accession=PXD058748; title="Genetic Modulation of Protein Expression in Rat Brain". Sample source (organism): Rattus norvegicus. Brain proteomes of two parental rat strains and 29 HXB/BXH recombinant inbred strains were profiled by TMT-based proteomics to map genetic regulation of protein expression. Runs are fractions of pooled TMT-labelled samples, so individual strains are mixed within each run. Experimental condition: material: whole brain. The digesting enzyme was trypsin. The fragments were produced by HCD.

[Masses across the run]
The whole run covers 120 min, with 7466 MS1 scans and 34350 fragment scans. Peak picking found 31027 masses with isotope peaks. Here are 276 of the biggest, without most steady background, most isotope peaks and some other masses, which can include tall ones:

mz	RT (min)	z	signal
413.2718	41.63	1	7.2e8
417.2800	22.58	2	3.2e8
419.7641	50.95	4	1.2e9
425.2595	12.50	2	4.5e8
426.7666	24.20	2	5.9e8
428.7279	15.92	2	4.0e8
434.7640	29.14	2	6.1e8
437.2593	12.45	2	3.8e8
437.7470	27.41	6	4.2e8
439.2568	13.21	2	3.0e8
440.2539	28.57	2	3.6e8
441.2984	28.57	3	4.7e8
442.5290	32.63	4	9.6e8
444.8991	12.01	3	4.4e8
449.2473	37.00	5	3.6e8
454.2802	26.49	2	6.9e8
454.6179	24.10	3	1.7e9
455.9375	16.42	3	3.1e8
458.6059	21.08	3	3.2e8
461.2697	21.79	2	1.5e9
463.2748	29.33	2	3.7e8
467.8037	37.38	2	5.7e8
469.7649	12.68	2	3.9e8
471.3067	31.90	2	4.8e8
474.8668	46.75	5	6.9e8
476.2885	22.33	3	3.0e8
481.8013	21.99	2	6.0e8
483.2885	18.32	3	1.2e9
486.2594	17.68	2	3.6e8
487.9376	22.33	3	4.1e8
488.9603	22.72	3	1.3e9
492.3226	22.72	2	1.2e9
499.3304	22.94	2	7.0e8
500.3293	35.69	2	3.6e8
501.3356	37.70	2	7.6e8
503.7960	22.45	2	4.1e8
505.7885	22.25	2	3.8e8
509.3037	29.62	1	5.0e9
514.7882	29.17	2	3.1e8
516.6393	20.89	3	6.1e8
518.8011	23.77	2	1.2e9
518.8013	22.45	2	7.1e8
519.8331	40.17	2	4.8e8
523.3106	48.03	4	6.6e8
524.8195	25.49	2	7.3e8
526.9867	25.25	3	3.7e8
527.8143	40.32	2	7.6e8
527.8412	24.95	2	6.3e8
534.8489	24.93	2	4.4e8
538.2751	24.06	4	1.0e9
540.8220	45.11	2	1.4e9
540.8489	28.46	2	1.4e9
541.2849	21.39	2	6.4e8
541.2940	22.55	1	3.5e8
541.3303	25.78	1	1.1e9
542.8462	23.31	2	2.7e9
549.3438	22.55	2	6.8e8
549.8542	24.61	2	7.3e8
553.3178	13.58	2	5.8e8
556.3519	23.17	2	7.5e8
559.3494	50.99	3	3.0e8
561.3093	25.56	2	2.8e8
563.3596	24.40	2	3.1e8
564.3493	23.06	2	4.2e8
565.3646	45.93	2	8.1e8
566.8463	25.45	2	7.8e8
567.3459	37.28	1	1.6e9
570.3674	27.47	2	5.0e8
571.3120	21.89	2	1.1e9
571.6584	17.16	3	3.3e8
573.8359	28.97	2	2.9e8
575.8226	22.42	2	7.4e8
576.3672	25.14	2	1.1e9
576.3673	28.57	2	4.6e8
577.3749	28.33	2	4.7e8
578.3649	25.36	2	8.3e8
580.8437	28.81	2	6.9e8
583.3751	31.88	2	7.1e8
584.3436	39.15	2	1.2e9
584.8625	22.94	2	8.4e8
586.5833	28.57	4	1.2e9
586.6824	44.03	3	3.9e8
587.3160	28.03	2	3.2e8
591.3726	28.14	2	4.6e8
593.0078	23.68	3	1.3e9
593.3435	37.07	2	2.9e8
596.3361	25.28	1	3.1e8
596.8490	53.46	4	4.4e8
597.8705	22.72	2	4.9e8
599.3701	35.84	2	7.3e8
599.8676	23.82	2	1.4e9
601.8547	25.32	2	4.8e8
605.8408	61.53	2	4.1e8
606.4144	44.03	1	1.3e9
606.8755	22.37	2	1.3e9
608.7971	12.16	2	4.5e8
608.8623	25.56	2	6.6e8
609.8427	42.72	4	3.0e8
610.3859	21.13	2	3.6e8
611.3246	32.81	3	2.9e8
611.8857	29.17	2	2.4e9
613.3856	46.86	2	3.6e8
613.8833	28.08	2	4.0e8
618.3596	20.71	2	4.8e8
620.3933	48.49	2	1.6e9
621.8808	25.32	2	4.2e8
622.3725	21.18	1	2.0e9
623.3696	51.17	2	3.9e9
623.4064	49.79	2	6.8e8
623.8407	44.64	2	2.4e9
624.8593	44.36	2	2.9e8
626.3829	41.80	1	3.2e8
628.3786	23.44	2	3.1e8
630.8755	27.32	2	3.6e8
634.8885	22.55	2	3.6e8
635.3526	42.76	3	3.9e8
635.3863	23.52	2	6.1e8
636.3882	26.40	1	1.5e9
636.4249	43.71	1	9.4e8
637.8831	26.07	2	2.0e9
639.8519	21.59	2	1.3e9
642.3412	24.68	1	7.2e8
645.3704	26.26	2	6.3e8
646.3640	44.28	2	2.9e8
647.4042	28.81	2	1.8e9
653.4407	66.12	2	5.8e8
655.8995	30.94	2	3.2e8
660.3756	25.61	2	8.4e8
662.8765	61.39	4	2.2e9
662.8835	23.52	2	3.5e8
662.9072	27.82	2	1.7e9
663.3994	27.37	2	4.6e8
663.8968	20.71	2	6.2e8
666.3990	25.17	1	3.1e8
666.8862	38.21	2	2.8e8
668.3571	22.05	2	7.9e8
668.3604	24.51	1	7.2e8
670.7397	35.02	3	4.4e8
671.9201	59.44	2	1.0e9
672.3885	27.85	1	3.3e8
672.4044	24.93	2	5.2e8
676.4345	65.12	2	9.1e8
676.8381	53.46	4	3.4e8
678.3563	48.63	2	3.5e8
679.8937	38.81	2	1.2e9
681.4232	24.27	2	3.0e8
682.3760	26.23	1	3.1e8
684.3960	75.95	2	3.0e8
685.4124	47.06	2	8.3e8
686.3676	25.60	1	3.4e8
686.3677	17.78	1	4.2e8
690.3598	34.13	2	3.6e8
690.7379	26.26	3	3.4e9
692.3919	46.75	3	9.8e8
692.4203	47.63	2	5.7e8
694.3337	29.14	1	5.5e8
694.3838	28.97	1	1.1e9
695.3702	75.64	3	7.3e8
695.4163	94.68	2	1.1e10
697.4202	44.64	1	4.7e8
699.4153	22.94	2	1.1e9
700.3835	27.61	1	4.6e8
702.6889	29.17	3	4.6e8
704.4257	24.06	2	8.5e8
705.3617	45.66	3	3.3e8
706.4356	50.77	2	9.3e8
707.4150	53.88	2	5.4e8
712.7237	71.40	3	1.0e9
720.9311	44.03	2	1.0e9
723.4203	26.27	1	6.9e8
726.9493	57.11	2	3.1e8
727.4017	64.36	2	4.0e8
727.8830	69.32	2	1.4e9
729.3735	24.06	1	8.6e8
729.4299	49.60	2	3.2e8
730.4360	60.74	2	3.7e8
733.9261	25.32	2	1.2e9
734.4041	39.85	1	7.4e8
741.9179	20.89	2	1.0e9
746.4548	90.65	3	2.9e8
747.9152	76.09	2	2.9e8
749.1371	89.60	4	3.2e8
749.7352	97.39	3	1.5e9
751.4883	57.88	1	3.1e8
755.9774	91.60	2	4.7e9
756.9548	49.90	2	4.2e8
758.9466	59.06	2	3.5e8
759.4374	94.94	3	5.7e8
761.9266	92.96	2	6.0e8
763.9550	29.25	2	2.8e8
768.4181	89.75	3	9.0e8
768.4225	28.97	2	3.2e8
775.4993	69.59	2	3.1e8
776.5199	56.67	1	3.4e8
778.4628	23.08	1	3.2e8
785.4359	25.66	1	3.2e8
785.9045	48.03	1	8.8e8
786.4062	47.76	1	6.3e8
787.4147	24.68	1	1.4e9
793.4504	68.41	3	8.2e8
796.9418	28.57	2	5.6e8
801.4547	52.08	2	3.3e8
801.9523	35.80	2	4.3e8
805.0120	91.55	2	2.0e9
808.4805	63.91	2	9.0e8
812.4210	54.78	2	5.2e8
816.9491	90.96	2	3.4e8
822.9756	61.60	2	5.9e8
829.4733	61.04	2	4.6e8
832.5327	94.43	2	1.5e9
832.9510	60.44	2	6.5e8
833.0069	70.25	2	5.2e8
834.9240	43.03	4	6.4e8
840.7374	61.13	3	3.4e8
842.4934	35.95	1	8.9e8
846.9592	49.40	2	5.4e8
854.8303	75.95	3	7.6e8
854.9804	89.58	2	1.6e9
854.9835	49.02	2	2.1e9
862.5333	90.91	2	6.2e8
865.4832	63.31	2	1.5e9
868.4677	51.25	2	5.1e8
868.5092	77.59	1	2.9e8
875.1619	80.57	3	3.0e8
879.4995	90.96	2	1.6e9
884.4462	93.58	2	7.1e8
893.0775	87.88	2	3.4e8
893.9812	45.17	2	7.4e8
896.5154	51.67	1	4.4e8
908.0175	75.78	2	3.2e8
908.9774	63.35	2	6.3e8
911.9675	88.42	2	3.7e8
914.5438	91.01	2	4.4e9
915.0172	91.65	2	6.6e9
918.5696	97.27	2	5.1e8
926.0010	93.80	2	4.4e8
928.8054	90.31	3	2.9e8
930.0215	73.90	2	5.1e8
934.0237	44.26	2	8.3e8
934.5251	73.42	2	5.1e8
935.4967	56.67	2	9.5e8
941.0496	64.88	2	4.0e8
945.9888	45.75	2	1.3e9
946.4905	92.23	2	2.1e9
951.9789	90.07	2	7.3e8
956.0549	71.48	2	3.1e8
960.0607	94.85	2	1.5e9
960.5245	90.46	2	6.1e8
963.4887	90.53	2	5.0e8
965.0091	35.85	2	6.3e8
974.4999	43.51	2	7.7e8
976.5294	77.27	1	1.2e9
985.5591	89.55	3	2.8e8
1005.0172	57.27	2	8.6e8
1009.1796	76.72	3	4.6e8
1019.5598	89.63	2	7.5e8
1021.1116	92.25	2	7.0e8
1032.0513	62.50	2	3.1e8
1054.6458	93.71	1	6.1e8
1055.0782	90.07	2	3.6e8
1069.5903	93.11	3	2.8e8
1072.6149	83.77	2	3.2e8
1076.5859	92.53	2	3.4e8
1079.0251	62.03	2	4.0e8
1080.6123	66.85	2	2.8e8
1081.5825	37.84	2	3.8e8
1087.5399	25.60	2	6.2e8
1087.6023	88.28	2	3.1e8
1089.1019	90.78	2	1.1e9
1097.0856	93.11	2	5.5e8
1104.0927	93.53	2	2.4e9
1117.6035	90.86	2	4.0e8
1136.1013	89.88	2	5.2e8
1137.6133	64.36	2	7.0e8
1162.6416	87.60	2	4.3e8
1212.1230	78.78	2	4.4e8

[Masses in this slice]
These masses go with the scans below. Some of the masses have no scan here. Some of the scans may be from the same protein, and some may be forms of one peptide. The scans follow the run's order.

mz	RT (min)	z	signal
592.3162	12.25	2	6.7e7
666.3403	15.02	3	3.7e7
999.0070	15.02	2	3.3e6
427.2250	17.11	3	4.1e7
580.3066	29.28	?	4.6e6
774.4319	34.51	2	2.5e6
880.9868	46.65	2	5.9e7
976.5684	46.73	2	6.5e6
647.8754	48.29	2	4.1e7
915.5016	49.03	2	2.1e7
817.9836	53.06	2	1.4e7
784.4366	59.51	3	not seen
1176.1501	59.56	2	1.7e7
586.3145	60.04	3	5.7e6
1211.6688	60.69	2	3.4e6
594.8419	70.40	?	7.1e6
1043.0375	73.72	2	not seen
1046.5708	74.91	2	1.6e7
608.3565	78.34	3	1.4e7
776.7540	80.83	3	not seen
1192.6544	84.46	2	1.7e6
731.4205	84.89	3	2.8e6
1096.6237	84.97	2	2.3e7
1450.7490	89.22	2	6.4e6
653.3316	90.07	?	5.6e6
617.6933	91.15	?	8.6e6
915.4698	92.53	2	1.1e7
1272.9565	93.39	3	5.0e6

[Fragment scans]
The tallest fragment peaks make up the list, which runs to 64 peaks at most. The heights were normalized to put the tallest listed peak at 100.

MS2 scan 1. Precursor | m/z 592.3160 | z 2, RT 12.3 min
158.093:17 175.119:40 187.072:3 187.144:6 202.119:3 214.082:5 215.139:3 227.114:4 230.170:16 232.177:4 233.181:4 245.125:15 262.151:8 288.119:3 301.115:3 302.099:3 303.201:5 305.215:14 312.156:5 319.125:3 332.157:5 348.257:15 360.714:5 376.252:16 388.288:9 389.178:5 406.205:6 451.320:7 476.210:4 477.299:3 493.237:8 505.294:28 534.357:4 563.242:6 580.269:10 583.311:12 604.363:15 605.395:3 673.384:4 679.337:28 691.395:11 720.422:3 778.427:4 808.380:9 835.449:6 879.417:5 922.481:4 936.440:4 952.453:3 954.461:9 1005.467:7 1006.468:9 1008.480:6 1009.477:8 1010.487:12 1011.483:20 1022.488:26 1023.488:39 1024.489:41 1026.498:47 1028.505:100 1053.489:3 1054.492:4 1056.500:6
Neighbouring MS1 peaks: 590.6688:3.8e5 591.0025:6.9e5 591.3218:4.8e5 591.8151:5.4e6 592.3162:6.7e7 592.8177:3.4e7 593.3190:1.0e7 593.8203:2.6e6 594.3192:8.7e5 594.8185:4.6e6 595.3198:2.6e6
Candidate: (+304.21)-AEVSSGSSR
How sure: 99%
Fragment assignments: 175.119 [y1 +R], 262.151 [y2 +S], 406.205 [y4 +GS], 493.237 [y5 +S], 580.269 [y6 +S], 679.337 [y7 +V], 808.380 [y8 +E], 376.252 [b1 +(+304.21)-A], 505.294 [b2 +E], 604.363 [b3 +V], 691.395 [b4 +S], 778.427 [b5 +S], 835.449 [b6 +G], 922.481 [b7 +S], 158.093 [y1-NH3], 245.125 [y2-NH3], 332.157 [y3-NH3], 389.178 [y4-NH3], 476.210 [y5-NH3], 563.242 [y6-NH3], 673.384 [b4-H2O], 348.257 [a1], 477.299 [a2], 583.311 [precursor-H2O++], 319.125 [int(SSGS)], 305.215 [intact tag]

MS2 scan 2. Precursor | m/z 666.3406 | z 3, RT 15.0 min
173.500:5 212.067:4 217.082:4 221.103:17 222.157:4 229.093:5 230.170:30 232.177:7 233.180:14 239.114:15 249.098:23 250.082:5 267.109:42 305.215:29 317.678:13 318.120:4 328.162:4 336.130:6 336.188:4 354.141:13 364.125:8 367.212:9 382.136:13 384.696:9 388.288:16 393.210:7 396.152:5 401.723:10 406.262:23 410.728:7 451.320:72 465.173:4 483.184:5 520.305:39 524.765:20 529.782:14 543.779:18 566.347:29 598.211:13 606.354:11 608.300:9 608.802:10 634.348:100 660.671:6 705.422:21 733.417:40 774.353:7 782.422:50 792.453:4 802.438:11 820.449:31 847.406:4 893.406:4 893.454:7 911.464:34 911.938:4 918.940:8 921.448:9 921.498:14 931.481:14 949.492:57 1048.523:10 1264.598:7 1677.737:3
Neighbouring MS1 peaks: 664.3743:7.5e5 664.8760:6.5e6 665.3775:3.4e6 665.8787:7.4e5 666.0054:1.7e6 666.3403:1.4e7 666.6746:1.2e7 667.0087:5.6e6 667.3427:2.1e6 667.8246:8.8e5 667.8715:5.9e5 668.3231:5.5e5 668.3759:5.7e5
Candidate: (+304.21)-TNNVSEHEDTDK(+304.21)
How sure: 99%
Fragment assignments: 451.320 [y1 +K(+304.21)], 566.347 [y2 +D], 782.422 [y4 +DT], 911.464 [y5 +E], 1048.523 [y6 +H], 524.765 [y6++], 1264.598 [y8 +SE], 406.262 [b1 +(+304.21)-T], 520.305 [b2 +N], 634.348 [b3 +N], 733.417 [b4 +V], 820.449 [b5 +S], 949.492 [b6 +E], 543.779 [b7++ +H], 608.300 [b8++ +E], 893.454 [y5-H2O], 802.438 [b5-H2O], 931.481 [b6-H2O], 606.354 [a3], 705.422 [a4], 792.453 [a5], 921.498 [a6], 660.671 [precursor-NH3+++], 217.082 [int(SE)], 229.093 [int(NN)], 239.114 [int(EH-CO)], 249.098 [int(EH-H2O)], 267.109 [int(EH)], 328.162 [int(NNV)], 336.130 [int(SEH-H2O)], 354.141 [int(SEH)], 364.125 [int(HED-H2O)], 382.136 [int(HED)], 396.152 [int(EHE)], 483.184 [int(SEHE)], 305.215 [intact tag], 608.802 [b8++ M+1]

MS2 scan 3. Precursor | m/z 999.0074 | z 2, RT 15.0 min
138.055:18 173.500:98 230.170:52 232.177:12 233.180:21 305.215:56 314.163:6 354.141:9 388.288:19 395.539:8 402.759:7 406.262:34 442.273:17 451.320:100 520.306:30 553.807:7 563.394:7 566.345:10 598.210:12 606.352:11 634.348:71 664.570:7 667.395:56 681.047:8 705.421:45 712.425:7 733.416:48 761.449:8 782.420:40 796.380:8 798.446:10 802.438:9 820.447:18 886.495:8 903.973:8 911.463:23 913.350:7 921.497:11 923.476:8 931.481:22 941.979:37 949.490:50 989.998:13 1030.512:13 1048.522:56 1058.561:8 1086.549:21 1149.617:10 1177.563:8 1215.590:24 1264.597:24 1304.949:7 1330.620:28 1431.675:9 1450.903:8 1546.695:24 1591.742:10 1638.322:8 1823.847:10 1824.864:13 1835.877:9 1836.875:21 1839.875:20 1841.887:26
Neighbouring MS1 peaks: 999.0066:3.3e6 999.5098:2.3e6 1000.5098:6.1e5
Same neutral mass as scan 2, in a different charge state and at about the same time. The peaks in common include that scan's b5, b6, y1, y2, y4, y5, y6 and y8.
Candidate: (+304.21)-TNNVSEHEDTDK(+304.21)
How sure: 99%
Fragment assignments: 451.320 [y1 +K(+304.21)], 566.345 [y2 +D], 667.395 [y3 +T], 782.420 [y4 +D], 911.463 [y5 +E], 1048.522 [y6 +H], 1177.563 [y7 +E], 1264.597 [y8 +S], 1591.742 [y11 +NNV], 796.380 [y11++], 406.262 [b1 +(+304.21)-T], 520.306 [b2 +N], 634.348 [b3 +N], 733.416 [b4 +V], 820.447 [b5 +S], 949.490 [b6 +E], 1086.549 [b7 +H], 1215.590 [b8 +E], 1330.620 [b9 +D], 1431.675 [b10 +T], 1546.695 [b11 +D], 1030.512 [y6-H2O], 802.438 [b5-H2O], 931.481 [b6-H2O], 606.352 [a3], 705.421 [a4], 921.497 [a6], 1058.561 [a7], 989.998 [precursor-H2O++], 354.141 [int(SEH)], 305.215 [intact tag]

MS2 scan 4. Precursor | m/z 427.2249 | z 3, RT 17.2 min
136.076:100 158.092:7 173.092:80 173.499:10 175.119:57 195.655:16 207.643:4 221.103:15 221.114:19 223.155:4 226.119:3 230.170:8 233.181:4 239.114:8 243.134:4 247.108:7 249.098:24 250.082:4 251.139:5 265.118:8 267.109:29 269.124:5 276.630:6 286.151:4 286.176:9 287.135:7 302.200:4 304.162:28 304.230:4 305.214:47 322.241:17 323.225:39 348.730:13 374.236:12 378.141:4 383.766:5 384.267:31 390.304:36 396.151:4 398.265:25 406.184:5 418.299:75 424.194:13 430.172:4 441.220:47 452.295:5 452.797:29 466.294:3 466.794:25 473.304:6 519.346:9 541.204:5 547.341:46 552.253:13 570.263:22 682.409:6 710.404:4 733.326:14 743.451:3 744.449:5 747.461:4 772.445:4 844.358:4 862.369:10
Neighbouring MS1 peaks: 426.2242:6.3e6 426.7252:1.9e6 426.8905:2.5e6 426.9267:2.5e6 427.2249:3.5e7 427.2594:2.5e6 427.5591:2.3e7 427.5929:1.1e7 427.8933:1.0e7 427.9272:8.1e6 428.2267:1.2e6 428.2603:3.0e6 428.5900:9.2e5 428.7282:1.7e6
Candidate: (+304.21)-LEYEHER
How sure: 70%
Fragment assignments: 175.119 [y1 +R], 304.162 [y2 +E], 441.220 [y3 +H], 221.114 [y3++], 570.263 [y4 +E], 733.326 [y5 +Y], 862.369 [y6 +E], 418.299 [b1 +(+304.21)-L], 547.341 [b2 +E], 710.404 [b3 +Y], 158.092 [y1-NH3], 286.151 [y2-H2O], 287.135 [y2-NH3], 424.194 [y3-NH3], 552.253 [y4-H2O], 276.630 [y4-H2O++], 844.358 [y6-H2O], 390.304 [a1], 519.346 [a2], 682.409 [a3], 239.114 [int(EH-CO)], 249.098 [int(EH-H2O)], 267.109 [int(EH)], 378.141 [int(EHE-H2O)], 396.151 [int(EHE)], 430.172 [int(YEH)], 136.076 [Y immonium], 305.214 [intact tag]

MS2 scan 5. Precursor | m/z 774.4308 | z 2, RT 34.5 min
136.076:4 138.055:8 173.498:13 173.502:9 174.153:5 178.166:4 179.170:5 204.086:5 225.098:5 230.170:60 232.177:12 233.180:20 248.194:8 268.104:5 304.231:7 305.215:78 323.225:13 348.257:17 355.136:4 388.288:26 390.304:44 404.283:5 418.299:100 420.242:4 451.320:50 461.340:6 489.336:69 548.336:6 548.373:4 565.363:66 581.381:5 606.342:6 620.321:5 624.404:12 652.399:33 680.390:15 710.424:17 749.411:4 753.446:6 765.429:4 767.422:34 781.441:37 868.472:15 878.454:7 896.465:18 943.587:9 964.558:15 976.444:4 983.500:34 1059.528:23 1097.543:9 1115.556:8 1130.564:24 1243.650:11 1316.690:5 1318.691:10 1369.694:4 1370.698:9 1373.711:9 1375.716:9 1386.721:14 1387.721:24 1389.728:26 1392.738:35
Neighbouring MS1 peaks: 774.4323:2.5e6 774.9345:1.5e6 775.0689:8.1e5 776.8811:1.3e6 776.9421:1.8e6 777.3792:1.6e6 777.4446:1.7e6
Candidate: (+304.21)-LAYESDNK(+304.21)
How sure: 99%
Fragment assignments: 451.320 [y1 +K(+304.21)], 565.363 [y2 +N], 680.390 [y3 +D], 767.422 [y4 +S], 896.465 [y5 +E], 1059.528 [y6 +Y], 1130.564 [y7 +A], 418.299 [b1 +(+304.21)-L], 489.336 [b2 +A], 652.399 [b3 +Y], 781.441 [b4 +E], 868.472 [b5 +S], 983.500 [b6 +D], 1097.543 [b7 +N], 548.336 [y2-NH3], 749.411 [y4-H2O], 878.454 [y5-H2O], 390.304 [a1], 461.340 [a2], 624.404 [a3], 753.446 [a4], 765.429 [precursor-H2O++], 136.076 [Y immonium], 305.215 [intact tag]

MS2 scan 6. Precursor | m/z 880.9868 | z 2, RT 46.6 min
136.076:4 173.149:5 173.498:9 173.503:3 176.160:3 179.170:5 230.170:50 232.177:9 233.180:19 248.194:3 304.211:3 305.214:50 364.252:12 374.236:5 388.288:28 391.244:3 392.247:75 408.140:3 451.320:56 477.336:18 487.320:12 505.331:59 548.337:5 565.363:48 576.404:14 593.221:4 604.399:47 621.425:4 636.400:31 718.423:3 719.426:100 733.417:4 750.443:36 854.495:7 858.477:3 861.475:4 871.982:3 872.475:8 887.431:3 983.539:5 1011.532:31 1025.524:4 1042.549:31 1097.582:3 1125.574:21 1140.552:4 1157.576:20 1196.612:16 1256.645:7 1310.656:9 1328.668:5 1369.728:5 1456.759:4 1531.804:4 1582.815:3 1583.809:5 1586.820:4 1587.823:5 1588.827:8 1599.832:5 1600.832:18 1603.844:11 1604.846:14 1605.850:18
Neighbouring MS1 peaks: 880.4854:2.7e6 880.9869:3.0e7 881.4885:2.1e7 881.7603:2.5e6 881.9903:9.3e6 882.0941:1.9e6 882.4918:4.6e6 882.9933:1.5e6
Candidate: (+304.21)-SLVDYENANK(+304.21)
How sure: 99%
Fragment assignments: 451.320 [y1 +K(+304.21)], 565.363 [y2 +N], 636.400 [y3 +A], 750.443 [y4 +N], 1042.549 [y6 +YE], 1157.576 [y7 +D], 1256.645 [y8 +V], 1369.728 [y9 +L], 392.247 [b1 +(+304.21)-S], 505.331 [b2 +L], 604.399 [b3 +V], 719.426 [b4 +D], 1011.532 [b6 +YE], 1125.574 [b7 +N], 1196.612 [b8 +A], 1310.656 [b9 +N], 548.337 [y2-NH3], 733.417 [y4-NH3], 861.475 [y5-H2O], 1025.524 [y6-NH3], 1140.552 [y7-NH3], 487.320 [b2-H2O], 364.252 [a1], 477.336 [a2], 576.404 [a3], 983.539 [a6], 1097.582 [a7], 871.982 [precursor-H2O++], 872.475 [precursor-NH3++], 408.140 [int(DYE)], 136.076 [Y immonium], 305.214 [intact tag]

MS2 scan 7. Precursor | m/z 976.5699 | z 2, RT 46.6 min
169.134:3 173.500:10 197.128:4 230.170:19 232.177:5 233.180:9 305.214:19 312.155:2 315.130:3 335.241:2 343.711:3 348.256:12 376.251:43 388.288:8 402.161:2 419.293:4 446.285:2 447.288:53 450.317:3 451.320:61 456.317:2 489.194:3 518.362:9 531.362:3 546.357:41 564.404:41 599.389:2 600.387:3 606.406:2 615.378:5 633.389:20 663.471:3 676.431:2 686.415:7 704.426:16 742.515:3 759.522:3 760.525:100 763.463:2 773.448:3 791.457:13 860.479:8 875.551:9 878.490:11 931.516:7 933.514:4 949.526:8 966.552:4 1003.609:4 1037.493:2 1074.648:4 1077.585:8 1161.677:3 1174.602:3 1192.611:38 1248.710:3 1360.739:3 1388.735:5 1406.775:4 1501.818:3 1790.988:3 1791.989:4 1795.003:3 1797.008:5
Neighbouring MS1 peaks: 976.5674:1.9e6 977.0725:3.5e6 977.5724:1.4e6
Candidate: (+304.21)-AAVSASSAQDPVLK(+304.21)
How sure: 99%
Fragment assignments: 451.320 [y1 +K(+304.21)], 564.404 [y2 +L], 663.471 [y3 +V], 760.525 [y4 +P], 875.551 [y5 +D], 1003.609 [y6 +Q], 1074.648 [y7 +A], 1161.677 [y8 +S], 1248.710 [y9 +S], 1406.775 [y11 +SA], 376.251 [b1 +(+304.21)-A], 447.288 [b2 +A], 546.357 [b3 +V], 633.389 [b4 +S], 704.426 [b5 +A], 791.457 [b6 +S], 878.490 [b7 +S], 949.526 [b8 +A], 1077.585 [b9 +Q], 1192.611 [b10 +D], 1388.735 [b12 +PV], 1501.818 [b13 +L], 742.515 [y4-H2O], 615.378 [b4-H2O], 686.415 [b5-H2O], 773.448 [b6-H2O], 860.479 [b7-H2O], 931.516 [b8-H2O], 1174.602 [b10-H2O], 348.256 [a1], 419.293 [a2], 518.362 [a3], 676.431 [a5], 763.463 [a6], 1360.739 [a12], 169.134 [int(PV-CO)], 197.128 [int(PV)], 312.155 [int(DPV)], 315.130 [int(AQD)], 402.161 [int(SAQD)], 305.214 [intact tag]

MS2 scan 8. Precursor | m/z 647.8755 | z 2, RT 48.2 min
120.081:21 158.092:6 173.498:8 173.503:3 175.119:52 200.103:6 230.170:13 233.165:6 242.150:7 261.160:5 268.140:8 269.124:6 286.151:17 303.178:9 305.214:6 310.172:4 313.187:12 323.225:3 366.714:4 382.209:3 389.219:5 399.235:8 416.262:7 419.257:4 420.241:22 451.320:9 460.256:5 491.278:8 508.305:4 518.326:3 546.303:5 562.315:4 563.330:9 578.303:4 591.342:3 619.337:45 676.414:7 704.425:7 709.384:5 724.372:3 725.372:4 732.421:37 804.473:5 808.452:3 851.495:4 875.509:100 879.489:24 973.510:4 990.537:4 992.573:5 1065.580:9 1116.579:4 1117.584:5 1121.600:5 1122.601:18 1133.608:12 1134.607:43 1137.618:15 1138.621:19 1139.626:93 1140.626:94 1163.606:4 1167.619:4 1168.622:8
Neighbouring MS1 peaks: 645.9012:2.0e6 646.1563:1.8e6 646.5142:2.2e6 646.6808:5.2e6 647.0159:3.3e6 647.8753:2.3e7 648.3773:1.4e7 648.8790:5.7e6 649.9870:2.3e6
Candidate: (+304.21)-DAQLFIQR
How sure: 99%
Fragment assignments: 175.119 [y1 +R], 303.178 [y2 +Q], 416.262 [y3 +I], 563.330 [y4 +F], 676.414 [y5 +L], 804.473 [y6 +Q], 875.509 [y7 +A], 420.241 [b1 +(+304.21)-D], 491.278 [b2 +A], 619.337 [b3 +Q], 732.421 [b4 +L], 879.489 [b5 +F], 992.573 [b6 +I], 158.092 [y1-NH3], 286.151 [y2-NH3], 399.235 [y3-NH3], 546.303 [y4-NH3], 591.342 [a3], 704.425 [a4], 851.495 [a5], 200.103 [int(AQ)], 233.165 [int(LF-CO)], 242.150 [int(QL)], 261.160 [int(LF)], 313.187 [int(AQL)], 389.219 [int(QLF)], 460.256 [int(AQLF)], 120.081 [F immonium], 305.214 [intact tag]

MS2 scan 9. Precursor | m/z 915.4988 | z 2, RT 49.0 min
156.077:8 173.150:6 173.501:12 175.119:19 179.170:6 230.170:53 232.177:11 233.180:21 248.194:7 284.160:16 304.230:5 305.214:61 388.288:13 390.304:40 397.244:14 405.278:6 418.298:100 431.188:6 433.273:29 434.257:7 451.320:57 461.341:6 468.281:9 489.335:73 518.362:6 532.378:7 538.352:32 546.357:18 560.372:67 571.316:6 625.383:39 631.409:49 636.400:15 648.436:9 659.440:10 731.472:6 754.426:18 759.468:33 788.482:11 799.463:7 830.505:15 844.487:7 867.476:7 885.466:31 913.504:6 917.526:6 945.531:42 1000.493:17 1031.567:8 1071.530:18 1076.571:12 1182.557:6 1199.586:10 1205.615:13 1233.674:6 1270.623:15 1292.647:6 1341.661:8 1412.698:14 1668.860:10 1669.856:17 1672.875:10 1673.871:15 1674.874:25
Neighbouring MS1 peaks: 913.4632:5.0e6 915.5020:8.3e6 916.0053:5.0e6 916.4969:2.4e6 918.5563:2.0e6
Candidate: (+304.21)-LAAAQADMESSK(+304.21)
How sure: 99%
Fragment assignments: 451.320 [y1 +K(+304.21)], 538.352 [y2 +S], 625.383 [y3 +S], 754.426 [y4 +E], 885.466 [y5 +M], 1000.493 [y6 +D], 1071.530 [y7 +A], 1199.586 [y8 +Q], 1270.623 [y9 +A], 1341.661 [y10 +A], 1412.698 [y11 +A], 418.298 [b1 +(+304.21)-L], 489.335 [b2 +A], 560.372 [b3 +A], 631.409 [b4 +A], 759.468 [b5 +Q], 830.505 [b6 +A], 945.531 [b7 +D], 1076.571 [b8 +M], 1205.615 [b9 +E], 1292.647 [b10 +S], 1182.557 [y8-NH3], 390.304 [a1], 461.341 [a2], 532.378 [a3], 731.472 [a5], 305.214 [intact tag]
Likely interfering peptide: (+304.21)-QILEENYGQK(+304.21), charge 2, m/z 915.51; its peaks: 546.357 [b2], 636.400 [y3], 659.440 [b3], 788.482 [b4], 799.463 [y4], 913.504 [y5], 917.526 [b5], 1031.567 [b6]

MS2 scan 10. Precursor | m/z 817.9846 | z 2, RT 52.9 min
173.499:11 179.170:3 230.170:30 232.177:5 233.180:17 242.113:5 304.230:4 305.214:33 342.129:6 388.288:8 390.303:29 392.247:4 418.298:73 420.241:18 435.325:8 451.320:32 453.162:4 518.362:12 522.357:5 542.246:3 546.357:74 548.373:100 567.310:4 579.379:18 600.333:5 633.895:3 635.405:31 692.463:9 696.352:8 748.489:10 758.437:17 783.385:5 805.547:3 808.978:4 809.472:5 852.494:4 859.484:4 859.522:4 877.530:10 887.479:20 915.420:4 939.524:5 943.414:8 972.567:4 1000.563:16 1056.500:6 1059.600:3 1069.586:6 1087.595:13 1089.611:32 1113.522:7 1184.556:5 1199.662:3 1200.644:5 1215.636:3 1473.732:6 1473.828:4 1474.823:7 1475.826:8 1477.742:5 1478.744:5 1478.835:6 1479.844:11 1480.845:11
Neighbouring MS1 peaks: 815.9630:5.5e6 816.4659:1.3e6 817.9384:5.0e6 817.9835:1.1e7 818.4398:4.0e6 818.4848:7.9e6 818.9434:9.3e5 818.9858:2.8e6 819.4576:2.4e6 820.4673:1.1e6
Candidate: (+304.21)-LQPDELSPK(+304.21)
How sure: 99%
Fragment assignments: 451.320 [y1 +K(+304.21)], 548.373 [y2 +P], 635.405 [y3 +S], 748.489 [y4 +L], 877.530 [y5 +E], 1089.611 [y7 +PD], 418.298 [b1 +(+304.21)-L], 546.357 [b2 +Q], 758.437 [b4 +PD], 887.479 [b5 +E], 1000.563 [b6 +L], 1087.595 [b7 +S], 859.522 [y5-H2O], 1199.662 [y8-H2O], 1200.644 [y8-NH3], 600.333 [y8-H2O++], 1069.586 [b7-H2O], 390.303 [a1], 518.362 [a2], 859.484 [a5], 972.567 [a6], 1059.600 [a7], 808.978 [precursor-H2O++], 809.472 [precursor-NH3++], 342.129 [int(PDE)], 542.246 [int(PDELS)], 305.214 [intact tag]
Likely interfering peptide: (+304.21)-DFESC(+57.02)LGAK(+304.21), charge 2, m/z 817.94; its peaks: 522.357 [y2], 567.310 [b2], 579.379 [y3], 692.463 [y4], 696.352 [b3], 783.385 [b4], 852.494 [y5], 939.524 [y6], 943.414 [b5], 1056.500 [b6], 1113.522 [b7], 1184.556 [b8], 1215.636 [y8]

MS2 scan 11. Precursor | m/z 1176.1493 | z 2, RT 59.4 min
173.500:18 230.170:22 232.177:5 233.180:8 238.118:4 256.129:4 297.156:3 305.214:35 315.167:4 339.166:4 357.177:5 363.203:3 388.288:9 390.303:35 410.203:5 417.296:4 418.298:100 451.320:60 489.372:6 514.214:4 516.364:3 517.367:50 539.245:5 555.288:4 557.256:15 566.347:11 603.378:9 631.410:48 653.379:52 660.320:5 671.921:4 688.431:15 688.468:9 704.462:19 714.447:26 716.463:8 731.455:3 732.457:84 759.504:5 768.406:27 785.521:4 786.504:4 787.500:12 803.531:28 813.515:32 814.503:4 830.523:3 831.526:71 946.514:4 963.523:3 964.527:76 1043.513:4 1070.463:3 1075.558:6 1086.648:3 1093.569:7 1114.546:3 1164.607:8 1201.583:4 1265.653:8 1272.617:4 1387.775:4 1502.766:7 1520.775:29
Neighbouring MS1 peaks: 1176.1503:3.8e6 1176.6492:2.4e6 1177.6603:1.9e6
Candidate: (+304.21)-LVNTVPSATAEPVDSDK(+304.21)
How sure: 99%
Fragment assignments: 451.320 [y1 +K(+304.21)], 566.347 [y2 +D], 653.379 [y3 +S], 768.406 [y4 +D], 964.527 [y6 +PV], 1093.569 [y7 +E], 1164.607 [y8 +A], 1265.653 [y9 +T], 1520.775 [y12 +PSA], 418.298 [b1 +(+304.21)-L], 517.367 [b2 +V], 631.410 [b3 +N], 732.457 [b4 +T], 831.526 [b5 +V], 1086.648 [b8 +PSA], 1387.775 [b11 +TAE], 946.514 [y6-H2O], 1075.558 [y7-H2O], 1502.766 [y12-H2O], 714.447 [b4-H2O], 813.515 [b5-H2O], 814.503 [b5-NH3], 390.303 [a1], 489.372 [a2], 704.462 [a4], 803.531 [a5], 238.118 [int(PSA-H2O)], 256.129 [int(PSA)], 297.156 [int(VNT-H2O)], 315.167 [int(VNT)], 357.177 [int(PSAT)], 514.214 [int(PVDSD)], 557.256 [int(PSATAE)], 305.214 [intact tag]

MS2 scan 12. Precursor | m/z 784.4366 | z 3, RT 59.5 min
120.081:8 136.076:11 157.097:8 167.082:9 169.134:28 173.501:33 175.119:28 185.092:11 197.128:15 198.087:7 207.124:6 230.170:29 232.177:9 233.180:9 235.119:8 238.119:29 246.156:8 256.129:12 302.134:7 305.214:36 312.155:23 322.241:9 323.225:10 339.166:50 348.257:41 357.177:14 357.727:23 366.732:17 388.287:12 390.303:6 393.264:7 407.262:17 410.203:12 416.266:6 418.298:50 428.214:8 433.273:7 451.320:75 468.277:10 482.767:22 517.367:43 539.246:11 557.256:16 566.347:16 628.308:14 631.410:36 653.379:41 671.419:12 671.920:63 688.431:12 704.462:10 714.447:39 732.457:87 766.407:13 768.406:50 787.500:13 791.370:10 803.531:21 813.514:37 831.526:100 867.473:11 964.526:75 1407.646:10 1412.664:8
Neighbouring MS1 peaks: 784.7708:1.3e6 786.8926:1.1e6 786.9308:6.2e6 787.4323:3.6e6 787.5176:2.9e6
The same neutral mass as scan 11, at another charge and at about the same time. Shared peaks include that scan's b3, b4, b5, y1, y2, y3, y4 and y6.
Candidate: (+304.21)-LVNTVPSATAEPVDSDK(+304.21)
How sure: 99%
Fragment assignments: 451.320 [y1 +K(+304.21)], 566.347 [y2 +D], 653.379 [y3 +S], 768.406 [y4 +D], 867.473 [y5 +V], 964.526 [y6 +P], 482.767 [y6++], 418.298 [b1 +(+304.21)-L], 517.367 [b2 +V], 631.410 [b3 +N], 732.457 [b4 +T], 831.526 [b5 +V], 714.447 [b4-H2O], 813.514 [b5-H2O], 390.303 [a1], 704.462 [a4], 803.531 [a5], 157.097 [int(PS-CO)], 167.082 [int(PS-H2O)], 169.134 [int(VP-CO)], 185.092 [int(PS)], 197.128 [int(VP)], 238.119 [int(PSA-H2O)], 256.129 [int(PSA)], 302.134 [int(TAE)], 312.155 [int(PVD)], 357.177 [int(PSAT)], 428.214 [int(PSATA)], 557.256 [int(PSATAE)], 305.214 [intact tag]

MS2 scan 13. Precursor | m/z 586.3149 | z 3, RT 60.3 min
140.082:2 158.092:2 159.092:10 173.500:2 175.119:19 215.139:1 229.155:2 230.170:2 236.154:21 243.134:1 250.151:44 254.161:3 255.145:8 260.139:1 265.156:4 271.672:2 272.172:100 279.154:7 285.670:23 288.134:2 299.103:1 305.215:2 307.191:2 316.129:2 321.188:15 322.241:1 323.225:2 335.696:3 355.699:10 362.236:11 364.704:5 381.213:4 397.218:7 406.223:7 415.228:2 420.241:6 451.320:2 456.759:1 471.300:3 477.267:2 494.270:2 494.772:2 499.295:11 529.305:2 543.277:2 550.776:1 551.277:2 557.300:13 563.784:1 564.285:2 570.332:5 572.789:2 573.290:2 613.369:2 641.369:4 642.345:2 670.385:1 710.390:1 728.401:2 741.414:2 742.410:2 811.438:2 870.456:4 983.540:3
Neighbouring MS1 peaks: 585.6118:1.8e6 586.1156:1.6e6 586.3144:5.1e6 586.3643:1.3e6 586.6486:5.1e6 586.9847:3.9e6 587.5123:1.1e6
Candidate: (+304.21)-GHAASTWELLDPR
How sure: 99%
Fragment assignments: 175.119 [y1 +R], 272.172 [y2 +P], 613.369 [y5 +LLD], 307.191 [y5++], 742.410 [y6 +E], 362.236 [b1 +(+304.21)-G], 499.295 [b2 +H], 250.151 [b2++], 570.332 [b3 +A], 285.670 [b3++], 641.369 [b4 +A], 321.188 [b4++], 728.401 [b5 +S], 364.704 [b5++], 415.228 [b6++ +T], 572.789 [b8++ +WE], 158.092 [y1-NH3], 254.161 [y2-H2O], 255.145 [y2-NH3], 710.390 [b5-H2O], 355.699 [b5-H2O++], 811.438 [b6-H2O], 406.223 [b6-H2O++], 563.784 [b8-H2O++], 471.300 [a2], 215.139 [int(EL-CO)], 243.134 [int(EL)], 260.139 [int(TW-CO)], 288.134 [int(TW)], 316.129 [int(WE)], 159.092 [W immonium], 305.215 [intact tag], 564.285 [b8-H2O++ M+1], 573.290 [b8++ M+1]

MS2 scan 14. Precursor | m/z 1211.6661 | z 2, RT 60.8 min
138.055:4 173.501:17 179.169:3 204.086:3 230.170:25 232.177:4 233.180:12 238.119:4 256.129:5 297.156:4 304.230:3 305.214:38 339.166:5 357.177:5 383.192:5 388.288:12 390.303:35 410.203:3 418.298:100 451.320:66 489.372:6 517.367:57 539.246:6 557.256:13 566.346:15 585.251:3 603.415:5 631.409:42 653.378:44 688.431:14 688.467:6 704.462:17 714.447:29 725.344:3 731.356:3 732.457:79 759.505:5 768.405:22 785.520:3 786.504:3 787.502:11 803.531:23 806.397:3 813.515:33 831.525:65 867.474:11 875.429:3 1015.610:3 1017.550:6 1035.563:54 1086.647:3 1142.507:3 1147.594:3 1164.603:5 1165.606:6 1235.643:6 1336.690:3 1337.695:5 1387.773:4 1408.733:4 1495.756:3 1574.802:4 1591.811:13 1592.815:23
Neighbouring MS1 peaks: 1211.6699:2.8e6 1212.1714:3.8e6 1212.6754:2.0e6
Candidate: (+304.21)-LVNTVPSATAEPAVDSDK(+304.21)
How sure: 99%
Fragment assignments: 451.320 [y1 +K(+304.21)], 566.346 [y2 +D], 653.378 [y3 +S], 768.405 [y4 +D], 867.474 [y5 +V], 1035.563 [y7 +PA], 1164.603 [y8 +E], 1235.643 [y9 +A], 1336.690 [y10 +T], 1591.811 [y13 +PSA], 418.298 [b1 +(+304.21)-L], 517.367 [b2 +V], 631.409 [b3 +N], 732.457 [b4 +T], 831.525 [b5 +V], 1015.610 [b7 +PS], 1086.647 [b8 +A], 1387.773 [b11 +TAE], 1017.550 [y7-H2O], 714.447 [b4-H2O], 813.515 [b5-H2O], 390.303 [a1], 489.372 [a2], 603.415 [a3], 704.462 [a4], 803.531 [a5], 238.119 [int(PSA-H2O)], 256.129 [int(PSA)], 357.177 [int(PSAT)], 383.192 [int(PAVD)], 557.256 [int(PSATAE)], 585.251 [int(PAVDSD)], 305.214 [intact tag], 1165.606 [y8 M+1], 1592.815 [y13 M+1]

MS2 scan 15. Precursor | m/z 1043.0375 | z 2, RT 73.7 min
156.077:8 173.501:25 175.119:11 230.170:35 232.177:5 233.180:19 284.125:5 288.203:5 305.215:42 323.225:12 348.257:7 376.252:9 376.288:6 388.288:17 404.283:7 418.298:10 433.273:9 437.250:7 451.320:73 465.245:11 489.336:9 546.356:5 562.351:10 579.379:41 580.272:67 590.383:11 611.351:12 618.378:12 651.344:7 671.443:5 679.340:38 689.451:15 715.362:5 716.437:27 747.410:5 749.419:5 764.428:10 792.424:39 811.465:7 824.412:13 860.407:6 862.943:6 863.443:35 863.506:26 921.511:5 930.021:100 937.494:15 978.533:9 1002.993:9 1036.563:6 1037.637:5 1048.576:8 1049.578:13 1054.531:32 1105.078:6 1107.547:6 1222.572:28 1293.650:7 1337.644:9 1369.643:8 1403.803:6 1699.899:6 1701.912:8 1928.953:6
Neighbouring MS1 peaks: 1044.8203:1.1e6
Candidate: (+304.21)-C(+57.02)DVLWEDFHQK(+304.21)
How sure: 99%
Fragment assignments: 451.320 [y1 +K(+304.21)], 579.379 [y2 +Q], 716.437 [y3 +H], 863.506 [y4 +F], 978.533 [y5 +D], 1293.650 [y7 +WE], 465.245 [b1 +(+304.21)-C(+57.02)], 580.272 [b2 +D], 679.340 [b3 +V], 792.424 [b4 +L], 1107.547 [b6 +WE], 1222.572 [b7 +D], 1369.643 [b8 +F], 562.351 [y2-NH3], 437.250 [a1], 651.344 [a3], 764.428 [a4], 305.215 [intact tag]

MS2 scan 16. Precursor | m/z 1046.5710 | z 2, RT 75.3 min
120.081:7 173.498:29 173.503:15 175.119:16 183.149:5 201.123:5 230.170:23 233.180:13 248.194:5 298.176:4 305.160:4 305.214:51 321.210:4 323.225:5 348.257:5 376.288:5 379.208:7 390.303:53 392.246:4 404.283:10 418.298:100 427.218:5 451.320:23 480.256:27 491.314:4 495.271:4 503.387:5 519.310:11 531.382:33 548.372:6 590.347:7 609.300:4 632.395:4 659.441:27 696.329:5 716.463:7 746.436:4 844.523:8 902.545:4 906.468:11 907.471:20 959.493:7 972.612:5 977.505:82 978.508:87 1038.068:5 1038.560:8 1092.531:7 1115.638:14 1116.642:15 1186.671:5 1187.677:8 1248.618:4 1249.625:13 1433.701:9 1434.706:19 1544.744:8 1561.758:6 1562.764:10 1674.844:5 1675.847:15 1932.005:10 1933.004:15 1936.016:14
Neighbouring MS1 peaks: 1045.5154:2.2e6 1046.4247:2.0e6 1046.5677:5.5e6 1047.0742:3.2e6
Candidate: (+304.21)-IIQGQGVDAPLSETGFR
How sure: 99%
Fragment assignments: 175.119 [y1 +R], 379.208 [y3 +GF], 480.256 [y4 +T], 609.300 [y5 +E], 696.329 [y6 +S], 906.468 [y8 +PL], 977.505 [y9 +A], 1092.531 [y10 +D], 1248.618 [y12 +GV], 1433.701 [y14 +GQ], 1561.758 [y15 +Q], 1674.844 [y16 +I], 418.298 [b1 +(+304.21)-I], 531.382 [b2 +I], 659.441 [b3 +Q], 716.463 [b4 +G], 844.523 [b5 +Q], 1115.638 [b8 +GVD], 1186.671 [b9 +A], 305.160 [y2-NH3], 959.493 [y9-H2O], 1544.744 [y15-NH3], 390.303 [a1], 503.387 [a2], 201.123 [int(LS)], 298.176 [int(PLS)], 427.218 [int(PLSE)], 120.081 [F immonium], 305.214 [intact tag], 978.508 [y9 M+1], 1116.642 [b8 M+1], 1562.764 [y15 M+1]

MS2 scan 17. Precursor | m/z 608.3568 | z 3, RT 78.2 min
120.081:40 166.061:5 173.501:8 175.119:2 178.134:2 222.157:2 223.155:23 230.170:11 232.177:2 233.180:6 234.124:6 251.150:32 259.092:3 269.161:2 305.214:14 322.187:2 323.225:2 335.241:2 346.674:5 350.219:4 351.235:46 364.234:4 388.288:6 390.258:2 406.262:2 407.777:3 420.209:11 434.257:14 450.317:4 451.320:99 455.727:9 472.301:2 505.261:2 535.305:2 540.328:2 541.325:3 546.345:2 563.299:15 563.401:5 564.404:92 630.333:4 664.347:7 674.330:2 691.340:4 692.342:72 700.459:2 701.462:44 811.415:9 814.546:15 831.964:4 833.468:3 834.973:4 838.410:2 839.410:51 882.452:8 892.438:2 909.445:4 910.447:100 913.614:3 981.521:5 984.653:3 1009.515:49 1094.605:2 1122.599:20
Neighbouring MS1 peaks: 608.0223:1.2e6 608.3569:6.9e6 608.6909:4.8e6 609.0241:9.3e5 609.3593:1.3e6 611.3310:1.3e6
Candidate: (+304.21)-EEEFAVLHLK(+304.21)
How sure: 99%
Fragment assignments: 451.320 [y1 +K(+304.21)], 564.404 [y2 +L], 701.462 [y3 +H], 351.235 [y3++], 814.546 [y4 +L], 407.777 [y4++], 913.614 [y5 +V], 984.653 [y6 +A], 434.257 [b1 +(+304.21)-E], 563.299 [b2 +E], 692.342 [b3 +E], 839.410 [b4 +F], 910.447 [b5 +A], 1009.515 [b6 +V], 1122.599 [b7 +L], 630.333 [b8++ +H], 674.330 [b3-H2O], 892.438 [b5-H2O], 406.262 [a1], 535.305 [a2], 664.347 [a3], 811.415 [a4], 882.452 [a5], 981.521 [a6], 1094.605 [a7], 223.155 [int(LH-CO)], 251.150 [int(LH)], 259.092 [int(EE)], 350.219 [int(VLH)], 364.234 [int(LHL)], 120.081 [F immonium], 305.214 [intact tag]

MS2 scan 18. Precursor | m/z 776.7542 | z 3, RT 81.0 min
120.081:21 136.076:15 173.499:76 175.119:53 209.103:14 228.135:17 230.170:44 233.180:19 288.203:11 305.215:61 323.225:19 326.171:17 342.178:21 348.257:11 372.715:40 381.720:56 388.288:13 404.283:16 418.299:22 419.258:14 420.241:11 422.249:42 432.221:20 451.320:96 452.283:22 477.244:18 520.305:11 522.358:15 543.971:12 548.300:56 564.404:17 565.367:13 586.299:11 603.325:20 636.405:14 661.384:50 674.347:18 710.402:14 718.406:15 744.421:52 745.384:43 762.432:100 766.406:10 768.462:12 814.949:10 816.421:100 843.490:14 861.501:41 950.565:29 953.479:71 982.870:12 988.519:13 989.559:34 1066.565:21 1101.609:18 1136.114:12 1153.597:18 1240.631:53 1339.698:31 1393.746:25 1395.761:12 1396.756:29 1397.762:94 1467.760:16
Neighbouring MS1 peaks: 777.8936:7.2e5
Candidate: (+304.21)-NELTVQVSSLHAALEQER
How sure: 99%
Fragment assignments: 175.119 [y1 +R], 432.221 [y3 +QE], 674.347 [y5 +LE], 745.384 [y6 +A], 816.421 [y7 +A], 953.479 [y8 +H], 477.244 [y8++], 1066.565 [y9 +L], 1153.597 [y10 +S], 1240.631 [y11 +S], 1339.698 [y12 +V], 1467.760 [y13 +Q], 419.258 [b1 +(+304.21)-N], 548.300 [b2 +E], 661.384 [b3 +L], 762.432 [b4 +T], 861.501 [b5 +V], 989.559 [b6 +Q], 744.421 [b4-H2O], 843.490 [b5-H2O], 520.305 [a2], 209.103 [int(HA)], 228.135 [int(VQ)], 305.215 [intact tag]

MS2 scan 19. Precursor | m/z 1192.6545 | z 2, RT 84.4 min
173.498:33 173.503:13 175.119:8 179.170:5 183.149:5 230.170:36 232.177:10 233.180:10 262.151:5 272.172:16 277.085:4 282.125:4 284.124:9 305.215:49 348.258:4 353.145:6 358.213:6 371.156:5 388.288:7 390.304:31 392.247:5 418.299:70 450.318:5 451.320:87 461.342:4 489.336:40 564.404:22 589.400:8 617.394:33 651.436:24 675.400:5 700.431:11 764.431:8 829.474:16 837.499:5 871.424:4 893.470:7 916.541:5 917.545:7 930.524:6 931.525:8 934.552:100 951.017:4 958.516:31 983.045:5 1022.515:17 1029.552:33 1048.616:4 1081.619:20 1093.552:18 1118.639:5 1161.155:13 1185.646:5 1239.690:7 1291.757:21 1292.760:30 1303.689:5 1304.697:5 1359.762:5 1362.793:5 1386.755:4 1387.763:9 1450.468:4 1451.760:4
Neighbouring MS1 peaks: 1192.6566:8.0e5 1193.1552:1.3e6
Candidate: (+304.21)-LAQM(+15.99)EEAPLFPGESIK(+304.21)
How sure: 99%
Fragment assignments: 451.320 [y1 +K(+304.21)], 564.404 [y2 +I], 651.436 [y3 +S], 837.499 [y5 +GE], 934.552 [y6 +P], 1081.619 [y7 +F], 1291.757 [y9 +PL], 1362.793 [y10 +A], 418.299 [b1 +(+304.21)-L], 489.336 [b2 +A], 617.394 [b3 +Q], 764.431 [b4 +M(+15.99)], 893.470 [b5 +E], 1022.515 [b6 +E], 1093.552 [b7 +A], 1303.689 [b9 +PL], 916.541 [y6-H2O], 700.431 [b4-CH4SO], 829.474 [b5-CH4SO], 958.516 [b6-CH4SO], 1029.552 [b7-CH4SO], 1239.690 [b9-CH4SO], 1386.755 [b10-CH4SO], 390.304 [a1], 461.342 [a2], 589.400 [a3], 277.085 [int(M(+15.99)E)], 284.124 [int(PGE)], 358.213 [int(PLF)], 371.156 [int(PGES)], 305.215 [intact tag], 1292.760 [y9 M+1], 1304.697 [b9 M+1]

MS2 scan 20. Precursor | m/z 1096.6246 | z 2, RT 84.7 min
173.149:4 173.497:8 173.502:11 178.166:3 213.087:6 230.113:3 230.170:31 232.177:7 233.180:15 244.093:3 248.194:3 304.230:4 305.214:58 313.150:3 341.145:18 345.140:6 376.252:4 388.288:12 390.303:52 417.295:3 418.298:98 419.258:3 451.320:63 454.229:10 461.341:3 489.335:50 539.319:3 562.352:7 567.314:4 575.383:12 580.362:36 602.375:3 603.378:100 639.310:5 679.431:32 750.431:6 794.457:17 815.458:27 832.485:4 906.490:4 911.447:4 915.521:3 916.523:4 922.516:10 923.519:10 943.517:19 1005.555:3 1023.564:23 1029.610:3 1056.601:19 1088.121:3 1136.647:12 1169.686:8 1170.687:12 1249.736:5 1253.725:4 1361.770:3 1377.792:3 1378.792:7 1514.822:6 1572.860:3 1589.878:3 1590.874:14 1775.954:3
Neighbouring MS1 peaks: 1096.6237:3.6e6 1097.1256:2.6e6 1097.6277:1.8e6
Candidate: (+304.21)-IANPDQLLTQDVEK(+304.21)
How sure: 99%
Fragment assignments: 451.320 [y1 +K(+304.21)], 580.362 [y2 +E], 679.431 [y3 +V], 794.457 [y4 +D], 922.516 [y5 +Q], 1023.564 [y6 +T], 1136.647 [y7 +L], 1249.736 [y8 +L], 1377.792 [y9 +Q], 1589.878 [y11 +PD], 418.298 [b1 +(+304.21)-I], 489.335 [b2 +A], 603.378 [b3 +N], 815.458 [b5 +PD], 943.517 [b6 +Q], 1056.601 [b7 +L], 1169.686 [b8 +L], 562.352 [y2-H2O], 1005.555 [y6-H2O], 390.303 [a1], 461.341 [a2], 575.383 [a3], 915.521 [a6], 1088.121 [precursor-NH3++], 213.087 [int(PD)], 230.113 [int(TQ)], 244.093 [int(DQ)], 341.145 [int(PDQ)], 345.140 [int(TQD)], 454.229 [int(PDQL)], 567.314 [int(PDQLL)], 305.214 [intact tag], 916.523 [a6 M+1], 923.519 [y5 M+1], 1170.687 [b8 M+1]

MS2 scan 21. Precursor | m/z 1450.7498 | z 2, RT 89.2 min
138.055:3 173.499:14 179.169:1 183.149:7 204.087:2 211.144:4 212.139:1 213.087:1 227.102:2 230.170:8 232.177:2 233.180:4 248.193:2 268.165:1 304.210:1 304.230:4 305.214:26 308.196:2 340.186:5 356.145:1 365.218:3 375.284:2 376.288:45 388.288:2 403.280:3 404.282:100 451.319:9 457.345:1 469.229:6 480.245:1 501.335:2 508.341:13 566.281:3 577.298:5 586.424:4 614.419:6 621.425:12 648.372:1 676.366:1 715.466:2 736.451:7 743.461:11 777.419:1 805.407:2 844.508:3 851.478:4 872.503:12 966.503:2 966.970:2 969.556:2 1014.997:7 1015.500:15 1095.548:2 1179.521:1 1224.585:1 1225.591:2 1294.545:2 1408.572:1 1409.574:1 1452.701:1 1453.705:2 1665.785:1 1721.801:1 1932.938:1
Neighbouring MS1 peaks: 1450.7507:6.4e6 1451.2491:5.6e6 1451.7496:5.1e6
Candidate: (+304.21)-VPLEEPPLGPDVEEEDDDLGK(+304.21)
How sure: 99%
Fragment assignments: 451.319 [y1 +K(+304.21)], 508.341 [y2 +G], 621.425 [y3 +L], 736.451 [y4 +D], 851.478 [y5 +D], 966.503 [y6 +D], 1095.548 [y7 +E], 1224.585 [y8 +E], 1452.701 [y10 +VE], 1721.801 [y13 +GPD], 1014.997 [y16++ +PPL], 404.282 [b1 +(+304.21)-V], 501.335 [b2 +P], 614.419 [b3 +L], 743.461 [b4 +E], 872.503 [b5 +E], 969.556 [b6 +P], 376.288 [a1], 586.424 [a3], 715.466 [a4], 844.508 [a5], 183.149 [int(PL-CO)], 211.144 [int(PL)], 213.087 [int(PD)], 227.102 [int(EP)], 268.165 [int(PLG)], 308.196 [int(PPL)], 340.186 [int(PLE)], 356.145 [int(EEP)], 365.218 [int(PPLG)], 469.229 [int(PLEE)], 480.245 [int(PLGPD)], 566.281 [int(PLEEP)], 577.298 [int(PPLGPD)], 305.214 [intact tag], 1015.500 [y16++ M+1], 1225.591 [y8 M+1], 1453.705 [y10 M+1]

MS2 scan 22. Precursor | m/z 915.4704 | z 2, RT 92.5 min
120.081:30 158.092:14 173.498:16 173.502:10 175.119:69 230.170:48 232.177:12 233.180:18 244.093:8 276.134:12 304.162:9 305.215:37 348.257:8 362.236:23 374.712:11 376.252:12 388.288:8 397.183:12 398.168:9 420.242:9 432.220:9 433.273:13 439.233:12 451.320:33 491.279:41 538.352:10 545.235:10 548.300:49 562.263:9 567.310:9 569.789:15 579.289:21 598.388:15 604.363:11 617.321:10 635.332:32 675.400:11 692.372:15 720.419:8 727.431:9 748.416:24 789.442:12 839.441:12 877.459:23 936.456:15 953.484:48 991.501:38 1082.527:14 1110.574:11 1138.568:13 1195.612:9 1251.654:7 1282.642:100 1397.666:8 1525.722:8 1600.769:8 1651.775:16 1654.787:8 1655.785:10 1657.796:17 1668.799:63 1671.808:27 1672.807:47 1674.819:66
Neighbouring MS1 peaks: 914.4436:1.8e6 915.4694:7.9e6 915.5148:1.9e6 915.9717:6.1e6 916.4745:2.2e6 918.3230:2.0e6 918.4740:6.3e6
Candidate: (+304.21)-GADSLENFLFQER
How sure: 99%
Fragment assignments: 175.119 [y1 +R], 304.162 [y2 +E], 432.220 [y3 +Q], 579.289 [y4 +F], 692.372 [y5 +L], 839.441 [y6 +F], 953.484 [y7 +N], 1082.527 [y8 +E], 1195.612 [y9 +L], 1282.642 [y10 +S], 1397.666 [y11 +D], 362.236 [b1 +(+304.21)-G], 433.273 [b2 +A], 548.300 [b3 +D], 635.332 [b4 +S], 748.416 [b5 +L], 877.459 [b6 +E], 991.501 [b7 +N], 1138.568 [b8 +F], 1251.654 [b9 +L], 158.092 [y1-NH3], 562.263 [y4-NH3], 936.456 [y7-NH3], 617.321 [b4-H2O], 720.419 [a5], 1110.574 [a8], 244.093 [int(EN)], 276.134 [int(FQ)], 120.081 [F immonium], 305.215 [intact tag]
Likely interfering peptide: (+304.21)-ADIANLAEEFK(+304.21), charge 2, m/z 915.02; its peaks: 451.320 [y1], 491.279 [b2], 598.388 [y2], 604.363 [b3], 675.400 [b4], 727.431 [y3], 789.442 [b5]

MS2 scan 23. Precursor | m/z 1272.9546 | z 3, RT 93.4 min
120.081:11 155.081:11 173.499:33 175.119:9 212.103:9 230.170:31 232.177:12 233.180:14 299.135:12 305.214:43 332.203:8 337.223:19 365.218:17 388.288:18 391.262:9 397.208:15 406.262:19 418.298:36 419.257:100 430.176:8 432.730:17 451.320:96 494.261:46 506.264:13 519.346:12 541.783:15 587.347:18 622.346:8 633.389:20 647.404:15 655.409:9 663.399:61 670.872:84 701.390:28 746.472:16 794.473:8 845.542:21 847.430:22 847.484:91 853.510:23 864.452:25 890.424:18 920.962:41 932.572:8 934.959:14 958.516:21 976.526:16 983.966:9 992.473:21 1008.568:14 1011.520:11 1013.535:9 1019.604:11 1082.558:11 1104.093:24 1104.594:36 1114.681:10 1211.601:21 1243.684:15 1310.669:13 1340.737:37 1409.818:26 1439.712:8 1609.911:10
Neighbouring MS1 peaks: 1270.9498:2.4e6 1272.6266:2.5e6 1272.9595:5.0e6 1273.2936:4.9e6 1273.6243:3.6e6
Candidate: (+304.21)-NPANYFAEVEQM(+15.99)AFDPSNMPPGIEPSPDK(+304.21)
How sure: 70%
Other candidates: (+304.21)-NPANYFAEVEQMAFDPSNM(+15.99)PPGIEPSPDK(+304.21) (30%)
Localization is not certain.
Fragment assignments (first sequence): 451.320 [y1 +K(+304.21)], 663.399 [y3 +PD], 332.203 [y3++], 847.484 [y5 +PS], 976.526 [y6 +E], 1243.684 [y9 +PGI], 622.346 [y9++], 1340.737 [y10 +P], 670.872 [y10++], 419.257 [b1 +(+304.21)-N], 587.347 [b3 +PA], 701.390 [b4 +N], 864.452 [b5 +Y], 1011.520 [b6 +F], 1082.558 [b7 +A], 1211.601 [b8 +E], 1310.669 [b9 +V], 1439.712 [b10 +E], 958.516 [y6-H2O], 847.430 [b5-NH3], 391.262 [a1], 155.081 [int(PG)], 299.135 [int(PSN)], 365.218 [int(PPGI)], 397.208 [int(PGIE)], 430.176 [int(PSNM)], 494.261 [int(PPGIE)], 120.081 [F immonium], 305.214 [intact tag]

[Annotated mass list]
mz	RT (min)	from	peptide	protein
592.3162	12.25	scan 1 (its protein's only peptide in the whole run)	(+304.21)-AEVSSGSSR	Ak1 (rests on one peptide)
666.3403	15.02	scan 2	(+304.21)-TNNVSEHEDTDK(+304.21)	Copb1
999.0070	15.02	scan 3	(+304.21)-TNNVSEHEDTDK(+304.21)	Copb1
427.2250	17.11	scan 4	(+304.21)-LEYEHER (uncertain)	-
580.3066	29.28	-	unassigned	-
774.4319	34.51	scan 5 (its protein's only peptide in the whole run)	(+304.21)-LAYESDNK(+304.21)	Ttc19 (rests on one peptide)
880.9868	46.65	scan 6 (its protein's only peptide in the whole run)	(+304.21)-SLVDYENANK(+304.21)	Snx6 (rests on one peptide)
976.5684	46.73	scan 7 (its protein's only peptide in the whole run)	(+304.21)-AAVSASSAQDPVLK(+304.21)	Dmac1 (rests on one peptide)
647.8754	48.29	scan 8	(+304.21)-DAQLFIQR	Cat
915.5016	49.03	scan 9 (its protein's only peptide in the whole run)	(+304.21)-LAAAQADMESSK(+304.21)	Guk1 (rests on one peptide)
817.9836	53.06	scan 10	(+304.21)-LQPDELSPK(+304.21)	Ptprn2
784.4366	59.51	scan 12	(+304.21)-LVNTVPSATAEPVDSDK(+304.21)	a variant or close relative of Cars2
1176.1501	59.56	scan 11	(+304.21)-LVNTVPSATAEPVDSDK(+304.21)	a variant or close relative of Cars2
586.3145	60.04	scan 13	(+304.21)-GHAASTWELLDPR	Cars2
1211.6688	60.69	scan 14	(+304.21)-LVNTVPSATAEPAVDSDK(+304.21)	Cars2
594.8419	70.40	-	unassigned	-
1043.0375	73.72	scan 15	(+304.21)-C(+57.02)DVLWEDFHQK(+304.21)	Amph
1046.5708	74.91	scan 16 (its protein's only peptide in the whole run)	(+304.21)-IIQGQGVDAPLSETGFR	Tigar (rests on one peptide)
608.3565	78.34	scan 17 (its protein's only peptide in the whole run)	(+304.21)-EEEFAVLHLK(+304.21)	Slc6a15 (rests on one peptide)
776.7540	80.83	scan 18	(+304.21)-NELTVQVSSLHAALEQER	Gkap1
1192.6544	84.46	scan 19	(+304.21)-LAQM(+15.99)EEAPLFPGESIK(+304.21)	Mtmr1
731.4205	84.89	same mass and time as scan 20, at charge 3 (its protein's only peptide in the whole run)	(+304.21)-IANPDQLLTQDVEK(+304.21)	Abcd3 (rests on one peptide)
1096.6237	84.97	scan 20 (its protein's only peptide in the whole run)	(+304.21)-IANPDQLLTQDVEK(+304.21)	Abcd3 (rests on one peptide)
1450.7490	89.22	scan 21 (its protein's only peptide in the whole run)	(+304.21)-VPLEEPPLGPDVEEEDDDLGK(+304.21)	Slc4a3 (rests on one peptide)
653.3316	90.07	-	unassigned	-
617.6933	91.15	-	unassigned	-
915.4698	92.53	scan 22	(+304.21)-GADSLENFLFQER	Ddx3y
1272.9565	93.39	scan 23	(+304.21)-NPANYFAEVEQM(+15.99)AFDPSNMPPGIEPSPDK(+304.21) (site uncertain)	Cat

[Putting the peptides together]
- Scans 8 and 23: 2 peptides of Catalase (Cat, P04762). These scans cover residues 321-349 and 469-476 of its 527 residues.
- Scans 11, 12, 13 and 14: 3 peptides of Probable cysteine--tRNA ligase, mitochondrial (Cars2, B2GV57) or of its close relatives.